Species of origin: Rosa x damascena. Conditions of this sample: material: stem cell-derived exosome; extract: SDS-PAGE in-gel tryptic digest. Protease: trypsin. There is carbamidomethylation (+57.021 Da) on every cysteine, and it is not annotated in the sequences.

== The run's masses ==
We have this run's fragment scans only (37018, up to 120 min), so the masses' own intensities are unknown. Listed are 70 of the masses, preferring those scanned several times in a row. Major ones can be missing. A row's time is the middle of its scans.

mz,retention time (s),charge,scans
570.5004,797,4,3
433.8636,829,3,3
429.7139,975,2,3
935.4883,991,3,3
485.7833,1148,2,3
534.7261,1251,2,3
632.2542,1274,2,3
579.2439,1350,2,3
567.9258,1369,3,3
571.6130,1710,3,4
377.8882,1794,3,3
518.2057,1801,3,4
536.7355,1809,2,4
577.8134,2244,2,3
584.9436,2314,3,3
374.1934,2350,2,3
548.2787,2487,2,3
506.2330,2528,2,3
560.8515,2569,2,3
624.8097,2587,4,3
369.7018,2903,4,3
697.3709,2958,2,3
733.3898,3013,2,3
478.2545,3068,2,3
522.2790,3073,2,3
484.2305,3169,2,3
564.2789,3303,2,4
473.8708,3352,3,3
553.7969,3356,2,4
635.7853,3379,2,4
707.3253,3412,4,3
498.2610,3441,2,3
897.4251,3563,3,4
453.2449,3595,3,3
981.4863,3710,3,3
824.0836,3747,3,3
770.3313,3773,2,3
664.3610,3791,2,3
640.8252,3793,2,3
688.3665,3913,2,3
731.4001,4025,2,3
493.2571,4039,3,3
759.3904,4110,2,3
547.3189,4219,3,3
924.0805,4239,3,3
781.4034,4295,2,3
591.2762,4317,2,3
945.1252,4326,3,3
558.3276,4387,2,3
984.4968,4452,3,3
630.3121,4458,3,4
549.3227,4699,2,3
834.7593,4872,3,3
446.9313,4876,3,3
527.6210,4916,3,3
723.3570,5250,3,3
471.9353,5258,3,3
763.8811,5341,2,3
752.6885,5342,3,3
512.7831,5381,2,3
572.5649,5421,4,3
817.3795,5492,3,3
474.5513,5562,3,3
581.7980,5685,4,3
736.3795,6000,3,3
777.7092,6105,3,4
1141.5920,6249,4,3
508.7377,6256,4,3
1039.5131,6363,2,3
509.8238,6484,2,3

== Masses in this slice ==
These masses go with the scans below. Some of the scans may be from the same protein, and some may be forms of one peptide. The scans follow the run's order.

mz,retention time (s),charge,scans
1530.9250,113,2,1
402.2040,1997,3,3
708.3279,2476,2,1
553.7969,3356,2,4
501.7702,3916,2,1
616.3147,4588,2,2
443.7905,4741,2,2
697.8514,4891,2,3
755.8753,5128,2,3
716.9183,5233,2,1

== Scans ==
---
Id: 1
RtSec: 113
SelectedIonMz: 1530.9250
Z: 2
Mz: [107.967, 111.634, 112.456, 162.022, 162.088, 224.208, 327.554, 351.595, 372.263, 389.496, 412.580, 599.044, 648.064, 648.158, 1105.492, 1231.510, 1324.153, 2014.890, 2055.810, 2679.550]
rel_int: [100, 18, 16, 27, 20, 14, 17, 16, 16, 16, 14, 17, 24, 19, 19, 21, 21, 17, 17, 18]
Fragment matches: no assignments
Interpretation: none found

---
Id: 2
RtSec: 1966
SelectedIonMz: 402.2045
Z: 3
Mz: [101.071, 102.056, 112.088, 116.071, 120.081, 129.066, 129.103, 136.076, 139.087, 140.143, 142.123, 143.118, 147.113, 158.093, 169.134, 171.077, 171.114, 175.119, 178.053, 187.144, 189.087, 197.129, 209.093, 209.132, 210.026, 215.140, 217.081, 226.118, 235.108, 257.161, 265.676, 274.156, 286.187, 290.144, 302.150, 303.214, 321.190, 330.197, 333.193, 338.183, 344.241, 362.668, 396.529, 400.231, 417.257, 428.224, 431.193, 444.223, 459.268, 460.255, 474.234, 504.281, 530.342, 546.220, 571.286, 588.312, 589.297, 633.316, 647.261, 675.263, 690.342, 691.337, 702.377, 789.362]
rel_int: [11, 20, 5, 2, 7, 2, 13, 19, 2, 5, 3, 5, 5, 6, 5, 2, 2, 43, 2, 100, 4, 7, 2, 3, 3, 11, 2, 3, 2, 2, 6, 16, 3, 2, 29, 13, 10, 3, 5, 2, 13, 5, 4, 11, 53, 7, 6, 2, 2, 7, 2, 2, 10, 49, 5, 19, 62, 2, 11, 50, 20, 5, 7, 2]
Fragment matches: no assignments
Interpretation: no peptide assigned

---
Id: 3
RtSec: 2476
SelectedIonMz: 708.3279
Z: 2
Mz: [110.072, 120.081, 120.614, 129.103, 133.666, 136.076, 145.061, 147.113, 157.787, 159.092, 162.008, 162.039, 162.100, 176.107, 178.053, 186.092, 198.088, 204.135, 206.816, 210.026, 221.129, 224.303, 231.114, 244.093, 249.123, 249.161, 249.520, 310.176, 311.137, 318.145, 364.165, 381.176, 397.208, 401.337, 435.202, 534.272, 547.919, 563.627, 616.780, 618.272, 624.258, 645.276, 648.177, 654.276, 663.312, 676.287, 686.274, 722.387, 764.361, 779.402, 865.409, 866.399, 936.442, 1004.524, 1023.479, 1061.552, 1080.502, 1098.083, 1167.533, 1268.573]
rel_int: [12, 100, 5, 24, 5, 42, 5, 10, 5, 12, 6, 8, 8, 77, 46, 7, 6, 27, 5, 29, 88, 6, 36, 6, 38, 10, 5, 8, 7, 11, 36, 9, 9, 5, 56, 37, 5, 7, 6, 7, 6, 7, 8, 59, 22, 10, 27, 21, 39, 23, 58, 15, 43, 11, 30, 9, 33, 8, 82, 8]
Fragment matches: imm F = 120.081; y1-H2O = 129.103; int(SG) = 145.061; y1 = 147.113; y2 = 204.135; a2 = 221.129; b2-H2O = 231.114; b2 = 249.123; b3-H2O = 318.145; y3 = 364.165; y4 = 435.202; y5 = 534.272; y6 = 663.312; y7 = 764.361; y8 = 865.409; y9 = 936.442; y10 = 1023.479; y11 = 1080.502; y12 = 1167.533; y13 = 1268.573
Interpretation: FTSGSATTEVACGK (prob. 0.99)
From: Putative bulb-type lectin domain, PAN/Apple domain-containing protein (RchiOBHm_Chr5g0031031, A0A2P6QA23, Rosa chinensis)

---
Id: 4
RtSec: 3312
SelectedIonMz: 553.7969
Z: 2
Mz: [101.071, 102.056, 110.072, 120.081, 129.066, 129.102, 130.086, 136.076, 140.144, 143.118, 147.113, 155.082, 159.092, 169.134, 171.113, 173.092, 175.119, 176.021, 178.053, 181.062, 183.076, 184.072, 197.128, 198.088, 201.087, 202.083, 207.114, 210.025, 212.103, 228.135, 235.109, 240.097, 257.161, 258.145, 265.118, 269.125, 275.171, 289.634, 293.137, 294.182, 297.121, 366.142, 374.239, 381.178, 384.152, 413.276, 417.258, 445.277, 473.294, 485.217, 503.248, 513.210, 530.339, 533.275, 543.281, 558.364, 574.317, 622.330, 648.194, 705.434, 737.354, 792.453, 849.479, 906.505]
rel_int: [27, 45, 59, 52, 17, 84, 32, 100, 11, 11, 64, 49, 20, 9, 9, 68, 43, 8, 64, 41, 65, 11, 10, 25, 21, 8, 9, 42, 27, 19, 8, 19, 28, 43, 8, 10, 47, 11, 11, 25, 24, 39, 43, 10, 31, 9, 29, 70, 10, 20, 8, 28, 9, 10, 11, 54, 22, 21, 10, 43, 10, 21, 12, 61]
Fragment matches: imm Q = 101.071; a1 = 102.056; imm F = 120.081; int(AG) = 129.066; y1-H2O = 129.102; y1-NH3 = 130.086; int(AV-CO) = 143.118; y1 = 147.113; int(AV) = 171.113; a2 = 173.092; b2-H2O = 183.076; int(GGS-H2O) = 184.072; b2 = 201.087; int(GGS) = 202.083; int(SF-CO) = 207.114; int(VQ) = 228.135; int(SF) = 235.109; b3-H2O = 240.097; y2-H2O = 257.161; y2-NH3 = 258.145; y2 = 275.171; b4-H2O = 297.121; y3 = 374.239; b5-H2O = 384.152; y4 = 445.277; y5 = 558.364; y6 = 705.434; y8 = 849.479; y9 = 906.505
Interpretation: EAGGSFLAVQK (prob. 0.99)
From: non-specific serine/threonine protein kinase (RchiOBHm_Chr5g0025891, A0A2P6Q8P7, Rosa chinensis)

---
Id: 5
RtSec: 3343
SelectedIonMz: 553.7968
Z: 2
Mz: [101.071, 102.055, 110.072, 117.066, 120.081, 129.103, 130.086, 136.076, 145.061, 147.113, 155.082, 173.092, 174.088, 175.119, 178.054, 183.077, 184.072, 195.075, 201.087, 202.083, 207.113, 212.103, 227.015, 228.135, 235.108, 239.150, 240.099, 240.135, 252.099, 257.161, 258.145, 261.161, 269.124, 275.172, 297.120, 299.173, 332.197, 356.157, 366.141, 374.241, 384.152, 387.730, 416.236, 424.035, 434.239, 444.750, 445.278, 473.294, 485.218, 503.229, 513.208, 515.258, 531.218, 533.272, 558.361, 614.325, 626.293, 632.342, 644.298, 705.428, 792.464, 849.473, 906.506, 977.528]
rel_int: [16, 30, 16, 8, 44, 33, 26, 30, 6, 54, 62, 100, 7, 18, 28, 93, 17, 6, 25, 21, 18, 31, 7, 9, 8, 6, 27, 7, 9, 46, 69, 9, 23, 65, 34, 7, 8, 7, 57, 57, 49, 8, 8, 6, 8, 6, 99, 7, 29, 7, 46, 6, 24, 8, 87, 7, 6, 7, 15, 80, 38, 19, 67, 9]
The same precursor as scan 4. Shared peaks include that scan's b2, y1, y2, y3, y4, y5, y6 and y9.
Fragment matches: imm Q = 101.071; a1 = 102.055; int(GS-CO) = 117.066; imm F = 120.081; y1-H2O = 129.103; y1-NH3 = 130.086; int(GS) = 145.061; y1 = 147.113; a2 = 173.092; b2-H2O = 183.077; int(GGS-H2O) = 184.072; b2 = 201.087; int(GGS) = 202.083; int(SF-CO) = 207.113; int(VQ) = 228.135; int(SF) = 235.108; b3-H2O = 240.099; y2-H2O = 257.161; y2-NH3 = 258.145; int(FL) = 261.161; y2 = 275.172; b4-H2O = 297.120; int(AVQ) = 299.173; int(FLA) = 332.197; y3 = 374.241; b5-H2O = 384.152; y7-H2O^2 = 387.730; y8-H2O^2 = 416.236; y9-H2O^2 = 444.750; y4 = 445.278; b6-H2O = 531.218; y5 = 558.361; b7-H2O = 644.298; y6 = 705.428; y7 = 792.464; y9 = 906.506
Interpretation: EAGGSFLAVQK (prob. 0.99)
From: non-specific serine/threonine protein kinase (RchiOBHm_Chr5g0025891, A0A2P6Q8P7, Rosa chinensis)

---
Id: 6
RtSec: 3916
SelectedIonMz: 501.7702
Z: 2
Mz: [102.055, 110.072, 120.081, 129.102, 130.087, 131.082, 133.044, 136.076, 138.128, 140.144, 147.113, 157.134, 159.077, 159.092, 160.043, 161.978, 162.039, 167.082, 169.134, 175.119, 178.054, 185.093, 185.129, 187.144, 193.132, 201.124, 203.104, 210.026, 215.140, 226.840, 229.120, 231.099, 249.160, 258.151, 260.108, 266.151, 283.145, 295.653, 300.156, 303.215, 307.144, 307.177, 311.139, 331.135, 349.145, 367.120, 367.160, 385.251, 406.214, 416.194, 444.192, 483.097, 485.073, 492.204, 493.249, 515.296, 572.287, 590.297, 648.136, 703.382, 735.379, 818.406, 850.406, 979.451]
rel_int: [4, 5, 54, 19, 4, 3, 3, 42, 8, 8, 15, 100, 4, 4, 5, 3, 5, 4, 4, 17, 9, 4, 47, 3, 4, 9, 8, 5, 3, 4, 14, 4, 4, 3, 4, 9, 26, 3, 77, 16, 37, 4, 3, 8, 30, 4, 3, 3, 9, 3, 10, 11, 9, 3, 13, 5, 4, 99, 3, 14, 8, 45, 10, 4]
Fragment matches: y1-H2O = 129.102; y1-NH3 = 130.087; imm C(cam) = 133.044; y1 = 147.113; a2 = 157.134; int(PS-H2O) = 167.082; int(PS) = 185.093; b2 = 185.129; int(LD-CO) = 201.124; int(LD) = 229.120; int(VC) = 260.108; y5^2 = 295.653; b3 = 300.156; y2 = 307.144; y3 = 406.214; int(PSVC) = 444.192; y4 = 493.249; y5-H2O = 572.287; y5 = 590.297; y6 = 703.382; y7 = 818.406
Interpretation: ALDLPSVCK (prob. 0.99)
From: Putative bifunctional inhibitor/plant lipid transfer protein/seed storage helical (RchiOBHm_Chr5g0049721, A0A2P6QEX3, Rosa chinensis)

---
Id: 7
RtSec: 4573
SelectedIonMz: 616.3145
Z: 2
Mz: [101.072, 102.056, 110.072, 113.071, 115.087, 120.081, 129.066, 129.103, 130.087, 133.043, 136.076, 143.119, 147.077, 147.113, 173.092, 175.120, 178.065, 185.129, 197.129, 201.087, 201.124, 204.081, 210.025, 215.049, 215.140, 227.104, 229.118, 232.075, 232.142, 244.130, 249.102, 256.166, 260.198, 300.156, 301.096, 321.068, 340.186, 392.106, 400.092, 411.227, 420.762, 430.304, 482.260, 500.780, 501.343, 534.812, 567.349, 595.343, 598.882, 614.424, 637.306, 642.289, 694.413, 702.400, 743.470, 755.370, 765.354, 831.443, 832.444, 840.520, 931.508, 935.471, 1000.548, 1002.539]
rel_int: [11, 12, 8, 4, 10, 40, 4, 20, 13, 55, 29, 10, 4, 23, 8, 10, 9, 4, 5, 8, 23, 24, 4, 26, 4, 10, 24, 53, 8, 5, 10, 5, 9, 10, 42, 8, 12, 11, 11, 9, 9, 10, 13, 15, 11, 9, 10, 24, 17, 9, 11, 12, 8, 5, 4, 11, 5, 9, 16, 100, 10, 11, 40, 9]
Fragment matches: imm E = 102.056; y1-H2O = 129.103; y1-NH3 = 130.087; imm C(cam) = 133.043; y1 = 147.113; a2 = 204.081; b2 = 232.075; int(LAA) = 256.166; int(PEL) = 340.186; b3 = 392.106; int(PELA) = 411.227; y8^2 = 420.762; y4 = 430.304; int(PELAA) = 482.260; y9^2 = 500.780; y5 = 501.343; int(PELAAL) = 595.343; y6 = 614.424; y7 = 743.470; y8 = 840.520; y9 = 1000.548
Interpretation: ACCPELAALVK (prob. 0.99)
From: Putative bifunctional inhibitor/plant lipid transfer protein/seed storage helical (RchiOBHm_Chr5g0049721, A0A2P6QEX3, Rosa chinensis)

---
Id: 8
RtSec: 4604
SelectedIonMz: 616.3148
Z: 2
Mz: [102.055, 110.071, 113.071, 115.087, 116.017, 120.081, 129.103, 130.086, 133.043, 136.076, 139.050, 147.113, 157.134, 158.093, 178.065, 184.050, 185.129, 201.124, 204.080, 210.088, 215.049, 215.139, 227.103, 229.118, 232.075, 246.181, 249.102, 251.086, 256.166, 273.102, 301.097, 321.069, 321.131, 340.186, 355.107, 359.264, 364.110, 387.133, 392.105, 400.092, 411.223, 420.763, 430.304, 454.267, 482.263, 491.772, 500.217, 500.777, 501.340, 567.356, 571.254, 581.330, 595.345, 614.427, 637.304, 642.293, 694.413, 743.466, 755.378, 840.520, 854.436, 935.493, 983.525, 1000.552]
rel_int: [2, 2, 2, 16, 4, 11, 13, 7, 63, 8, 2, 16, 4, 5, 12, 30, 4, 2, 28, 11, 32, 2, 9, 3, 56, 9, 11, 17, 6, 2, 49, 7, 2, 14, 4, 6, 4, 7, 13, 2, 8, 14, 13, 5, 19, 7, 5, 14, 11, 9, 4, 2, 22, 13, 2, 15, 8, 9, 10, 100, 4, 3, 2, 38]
Same precursor as scan 7. The peaks in common include scan 7's y4, y5, y6, y7, y8, y8^2, y9 and y9^2.
Fragment matches: imm E = 102.055; y1-H2O = 129.103; y1-NH3 = 130.086; imm C(cam) = 133.043; y1 = 147.113; int(LA-CO) = 157.134; int(LA) = 185.129; a2 = 204.080; int(PE) = 227.103; b2 = 232.075; y2 = 246.181; int(LAA) = 256.166; int(CC) = 321.069; int(PEL) = 340.186; y3 = 359.264; a3 = 364.110; int(CPE) = 387.133; b3 = 392.105; int(PELA) = 411.223; y8^2 = 420.763; y4 = 430.304; int(PELAA) = 482.263; y9-H2O^2 = 491.772; int(CPEL) = 500.217; y9^2 = 500.777; y5 = 501.340; int(PELAAL) = 595.345; y6 = 614.427; y7 = 743.466; y8 = 840.520; y9-NH3 = 983.525; y9 = 1000.552
Interpretation: ACCPELAALVK (prob. 0.99)
From: Putative bifunctional inhibitor/plant lipid transfer protein/seed storage helical (RchiOBHm_Chr5g0049721, A0A2P6QEX3, Rosa chinensis)

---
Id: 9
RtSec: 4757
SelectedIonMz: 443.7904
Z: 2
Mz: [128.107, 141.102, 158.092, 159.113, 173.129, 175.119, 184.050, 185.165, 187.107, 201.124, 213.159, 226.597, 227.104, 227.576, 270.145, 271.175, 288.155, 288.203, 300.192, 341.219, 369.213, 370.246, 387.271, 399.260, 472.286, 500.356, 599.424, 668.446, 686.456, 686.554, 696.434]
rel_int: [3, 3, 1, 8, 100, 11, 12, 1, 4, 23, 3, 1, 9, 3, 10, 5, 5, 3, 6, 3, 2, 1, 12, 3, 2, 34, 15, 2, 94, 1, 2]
Fragment matches: y1-NH3 = 158.092; int(SV-CO) = 159.113; a2 = 173.129; y1 = 175.119; int(VL-CO) = 185.165; int(SV) = 187.107; b2 = 201.124; int(VL) = 213.159; b3-H2O = 270.145; y2-NH3 = 271.175; b3 = 288.155; y2 = 288.203; int(LSV) = 300.192; b4-H2O = 369.213; y3-NH3 = 370.246; y3 = 387.271; int(SVLV) = 399.260; y4 = 500.356; y5 = 599.424; y6-H2O = 668.446; y6 = 686.456
Interpretation: SLSVLVLR (prob. 0.99)
From: non-specific serine/threonine protein kinase (RchiOBHm_Chr5g0025891, A0A2P6Q8P7, Rosa chinensis)

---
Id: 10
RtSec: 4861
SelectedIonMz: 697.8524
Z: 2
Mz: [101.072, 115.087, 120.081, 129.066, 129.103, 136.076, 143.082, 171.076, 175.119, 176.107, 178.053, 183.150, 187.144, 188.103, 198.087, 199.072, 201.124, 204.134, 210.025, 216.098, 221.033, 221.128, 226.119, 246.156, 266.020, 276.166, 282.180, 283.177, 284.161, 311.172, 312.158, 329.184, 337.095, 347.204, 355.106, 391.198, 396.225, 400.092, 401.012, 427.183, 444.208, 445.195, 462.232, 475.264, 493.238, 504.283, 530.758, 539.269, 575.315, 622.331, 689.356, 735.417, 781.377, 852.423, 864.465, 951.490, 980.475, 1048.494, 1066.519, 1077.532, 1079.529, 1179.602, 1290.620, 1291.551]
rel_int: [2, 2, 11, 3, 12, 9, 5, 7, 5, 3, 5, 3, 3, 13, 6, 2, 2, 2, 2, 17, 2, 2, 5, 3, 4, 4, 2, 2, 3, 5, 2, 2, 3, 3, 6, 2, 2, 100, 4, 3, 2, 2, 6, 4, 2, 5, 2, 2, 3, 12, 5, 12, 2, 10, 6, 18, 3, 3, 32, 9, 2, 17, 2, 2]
Fragment matches: imm Q = 101.072; imm F = 120.081; y1 = 175.119; a2 = 188.103; b2-H2O = 198.087; b2-NH3 = 199.072; b2 = 216.098; y2 = 246.156; b3-H2O = 311.172; b3-NH3 = 312.158; b3 = 329.184; y3 = 347.204; b4-NH3 = 427.183; b4 = 444.208; int(LDSE) = 445.195; y4 = 475.264; y5 = 622.331; y6 = 735.417; y7 = 864.465; y8 = 951.490; b9 = 1048.494; y9 = 1066.519; y10 = 1179.602
Interpretation: NTLDSELFQTAR (prob. 0.99)
From: non-specific serine/threonine protein kinase (RchiOBHm_Chr5g0025891, A0A2P6Q8P7, Rosa chinensis)

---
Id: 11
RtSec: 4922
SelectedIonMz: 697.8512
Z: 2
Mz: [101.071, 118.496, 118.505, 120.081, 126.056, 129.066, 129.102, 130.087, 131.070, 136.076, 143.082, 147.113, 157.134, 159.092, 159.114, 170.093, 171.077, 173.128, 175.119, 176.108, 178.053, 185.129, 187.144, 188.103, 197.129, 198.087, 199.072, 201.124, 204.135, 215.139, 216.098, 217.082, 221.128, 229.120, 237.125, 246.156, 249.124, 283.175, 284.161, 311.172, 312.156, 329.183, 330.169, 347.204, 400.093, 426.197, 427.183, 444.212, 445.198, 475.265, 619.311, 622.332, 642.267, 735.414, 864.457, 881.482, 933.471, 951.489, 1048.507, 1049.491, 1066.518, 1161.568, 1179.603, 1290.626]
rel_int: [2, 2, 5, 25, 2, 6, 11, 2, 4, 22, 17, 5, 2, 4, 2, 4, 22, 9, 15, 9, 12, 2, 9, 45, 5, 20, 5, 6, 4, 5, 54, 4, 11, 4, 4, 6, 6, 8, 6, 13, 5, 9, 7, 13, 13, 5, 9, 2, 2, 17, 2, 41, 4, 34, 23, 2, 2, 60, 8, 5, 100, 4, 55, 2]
Same precursor as scan 10. Recurring here: scan 10's y3, y4, y5, y6, y7, y8, y9 and y10.
Fragment matches: imm Q = 101.071; imm F = 120.081; y1 = 175.119; int(TL-CO) = 187.144; a2 = 188.103; int(TL-H2O) = 197.129; b2-H2O = 198.087; b2-NH3 = 199.072; int(LD-CO) = 201.124; int(TL) = 215.139; b2 = 216.098; int(SE) = 217.082; int(LD) = 229.120; y2 = 246.156; b3-H2O = 311.172; b3-NH3 = 312.156; b3 = 329.183; int(TLD) = 330.169; y3 = 347.204; b4-H2O = 426.197; b4-NH3 = 427.183; b4 = 444.212; y4 = 475.265; y5 = 622.332; y6 = 735.414; y7 = 864.457; y8 = 951.489; y9-NH3 = 1049.491; y9 = 1066.518; y10 = 1179.603
Interpretation: NTLDSELFQTAR (prob. 0.99)
From: non-specific serine/threonine protein kinase (RchiOBHm_Chr5g0025891, A0A2P6Q8P7, Rosa chinensis)

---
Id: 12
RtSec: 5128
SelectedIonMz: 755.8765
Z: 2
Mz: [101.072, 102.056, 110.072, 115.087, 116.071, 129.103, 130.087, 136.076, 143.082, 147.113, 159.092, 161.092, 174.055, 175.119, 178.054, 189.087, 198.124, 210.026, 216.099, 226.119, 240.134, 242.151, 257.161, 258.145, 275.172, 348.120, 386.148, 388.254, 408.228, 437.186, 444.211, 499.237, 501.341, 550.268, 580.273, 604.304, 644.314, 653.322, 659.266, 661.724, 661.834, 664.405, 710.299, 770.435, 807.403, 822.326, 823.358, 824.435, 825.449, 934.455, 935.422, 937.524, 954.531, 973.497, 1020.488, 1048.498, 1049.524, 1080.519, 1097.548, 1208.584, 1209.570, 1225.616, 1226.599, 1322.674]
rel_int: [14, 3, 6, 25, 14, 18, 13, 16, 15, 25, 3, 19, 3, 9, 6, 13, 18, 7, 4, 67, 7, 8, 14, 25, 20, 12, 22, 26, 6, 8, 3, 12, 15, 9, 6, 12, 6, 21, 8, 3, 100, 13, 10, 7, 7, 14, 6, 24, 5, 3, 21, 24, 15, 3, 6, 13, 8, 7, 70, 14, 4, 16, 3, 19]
Fragment matches: imm Q = 101.072; y1-H2O = 129.103; y1-NH3 = 130.087; imm Y = 136.076; y1 = 147.113; a2 = 161.092; b2 = 189.087; int(PQ-CO) = 198.124; int(PQ) = 226.119; int(LQ) = 242.151; y2-H2O = 257.161; a3 = 258.145; y2 = 275.172; int(PQC) = 386.148; y3 = 388.254; int(LCY) = 437.186; int(PQCL) = 499.237; y4 = 501.341; int(LCYL) = 550.268; y10-NH3^2 = 653.322; int(PQCLC) = 659.266; y10^2 = 661.834; y5 = 664.405; y6-NH3 = 807.403; int(PQCLCY) = 822.326; y6 = 824.435; y7 = 937.524; y8-NH3 = 1080.519; y8 = 1097.548; y9-NH3 = 1208.584; y9 = 1225.616; y10 = 1322.674
Interpretation: STPQCLCYLLQK (prob. 0.99)
From: Putative bifunctional inhibitor/plant lipid transfer protein/seed storage helical (RchiOBHm_Chr5g0049721, A0A2P6QEX3, Rosa chinensis)

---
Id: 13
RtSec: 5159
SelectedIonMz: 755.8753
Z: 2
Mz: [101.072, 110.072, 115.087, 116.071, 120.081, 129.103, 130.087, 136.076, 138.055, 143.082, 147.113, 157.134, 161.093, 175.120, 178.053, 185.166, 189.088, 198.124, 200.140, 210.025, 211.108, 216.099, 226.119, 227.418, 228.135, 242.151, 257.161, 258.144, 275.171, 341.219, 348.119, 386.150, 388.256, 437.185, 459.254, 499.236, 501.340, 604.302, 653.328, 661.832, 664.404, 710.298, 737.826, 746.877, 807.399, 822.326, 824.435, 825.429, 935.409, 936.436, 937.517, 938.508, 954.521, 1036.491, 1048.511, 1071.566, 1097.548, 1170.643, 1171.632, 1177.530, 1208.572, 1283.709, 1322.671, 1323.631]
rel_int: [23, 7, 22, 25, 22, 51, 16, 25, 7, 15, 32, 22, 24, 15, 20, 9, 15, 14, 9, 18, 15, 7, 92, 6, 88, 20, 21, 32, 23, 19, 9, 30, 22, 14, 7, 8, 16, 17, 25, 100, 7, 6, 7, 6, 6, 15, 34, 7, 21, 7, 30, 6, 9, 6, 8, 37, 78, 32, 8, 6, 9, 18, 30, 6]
Same precursor as scan 12. Shared peaks include scan 12's y3, y4, y5, y6, y7, y8, y10 and y10^2.
Fragment matches: imm Q = 101.072; y1-H2O = 129.103; y1-NH3 = 130.087; imm Y = 136.076; y1 = 147.113; a2 = 161.093; b2 = 189.088; y2-H2O = 257.161; a3 = 258.144; y2 = 275.171; int(PQC) = 386.150; y3 = 388.256; int(LCY) = 437.185; int(PQCL) = 499.236; y4 = 501.340; y10^2 = 661.832; y5 = 664.404; y6-NH3 = 807.399; int(PQCLCY) = 822.326; y6 = 824.435; y7 = 937.517; y8 = 1097.548; y9-NH3 = 1208.572; y10 = 1322.671
Interpretation: STPQCLCYLLQK (prob. 0.99)
From: Putative bifunctional inhibitor/plant lipid transfer protein/seed storage helical (RchiOBHm_Chr5g0049721, A0A2P6QEX3, Rosa chinensis)

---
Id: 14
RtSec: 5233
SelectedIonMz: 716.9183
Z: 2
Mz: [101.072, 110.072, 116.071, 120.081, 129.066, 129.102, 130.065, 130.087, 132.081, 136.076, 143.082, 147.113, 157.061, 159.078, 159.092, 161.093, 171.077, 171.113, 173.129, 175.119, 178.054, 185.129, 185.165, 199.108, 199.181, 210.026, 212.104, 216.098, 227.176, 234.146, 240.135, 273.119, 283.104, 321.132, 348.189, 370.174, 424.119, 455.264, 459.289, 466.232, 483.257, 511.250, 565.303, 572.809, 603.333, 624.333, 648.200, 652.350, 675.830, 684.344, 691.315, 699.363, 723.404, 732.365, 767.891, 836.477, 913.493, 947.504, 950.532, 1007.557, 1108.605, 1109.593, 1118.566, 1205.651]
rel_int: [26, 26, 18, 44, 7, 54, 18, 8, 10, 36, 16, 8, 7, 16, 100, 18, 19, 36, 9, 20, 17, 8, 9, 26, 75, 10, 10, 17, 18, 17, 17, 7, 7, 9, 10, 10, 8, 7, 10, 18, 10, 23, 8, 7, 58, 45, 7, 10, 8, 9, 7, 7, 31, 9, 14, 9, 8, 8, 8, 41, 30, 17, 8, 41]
Fragment matches: y1-H2O = 129.102; y1-NH3 = 130.087; imm Y = 136.076; y1 = 147.113; a2 = 199.181; b2 = 227.176; y2 = 234.146; int(TGN) = 273.119; y3 = 348.189; int(PTGN) = 370.174; int(PTGNL) = 483.257; y4 = 511.250; y11^2 = 603.333; y5 = 624.333; y6 = 723.404; y7 = 836.477; y8 = 950.532; y9 = 1007.557; y10 = 1108.605; y11 = 1205.651
Interpretation: LLPTGNLVLYNSK as its M+1 isotope (prob. 0.99)
From: Putative bulb-type lectin domain, PAN/Apple domain-containing protein (RchiOBHm_Chr5g0031031, A0A2P6QA23, Rosa chinensis)

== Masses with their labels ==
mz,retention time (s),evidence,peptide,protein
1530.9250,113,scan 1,unassigned,-
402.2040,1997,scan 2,unassigned,-
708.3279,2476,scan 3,FTSGSATTEVACGK,"Putative bulb-type lectin domain, PAN/Apple domain-containing protein (A0A2P6QA23)"
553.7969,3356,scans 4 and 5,EAGGSFLAVQK,non-specific serine/threonine protein kinase (A0A2P6Q8P7)
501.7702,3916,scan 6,ALDLPSVCK,Putative bifunctional inhibitor/plant lipid transfer protein/seed storage helical (A0A2P6QEX3)
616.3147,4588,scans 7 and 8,ACCPELAALVK,Putative bifunctional inhibitor/plant lipid transfer protein/seed storage helical (A0A2P6QEX3)
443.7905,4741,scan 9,SLSVLVLR,non-specific serine/threonine protein kinase (A0A2P6Q8P7)
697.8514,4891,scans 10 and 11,NTLDSELFQTAR,non-specific serine/threonine protein kinase (A0A2P6Q8P7)
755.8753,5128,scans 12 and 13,STPQCLCYLLQK,Putative bifunctional inhibitor/plant lipid transfer protein/seed storage helical (A0A2P6QEX3)
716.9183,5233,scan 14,LLPTGNLVLYNSK as its M+1 isotope,"Putative bulb-type lectin domain, PAN/Apple domain-containing protein (A0A2P6QA23)"

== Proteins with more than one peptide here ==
- Scans 3 and 14: 2 peptides of Putative bulb-type lectin domain, PAN/Apple domain-containing protein (RchiOBHm_Chr5g0031031, A0A2P6QA23, Rosa chinensis). These scans cover residues 141-153 and 384-397 of its 443 residues.
- Scans 4, 5, 9, 10 and 11: 3 peptides of non-specific serine/threonine protein kinase (RchiOBHm_Chr5g0025891, A0A2P6Q8P7, Rosa chinensis). These scans cover residues 256-263, 455-466 and 527-537 of its 1000 residues.
- Scans 6, 7, 8, 12 and 13: 3 peptides of Putative bifunctional inhibitor/plant lipid transfer protein/seed storage helical (RchiOBHm_Chr5g0049721, A0A2P6QEX3, Rosa chinensis). These scans cover residues 67-89 and 104-112 of its 183 residues.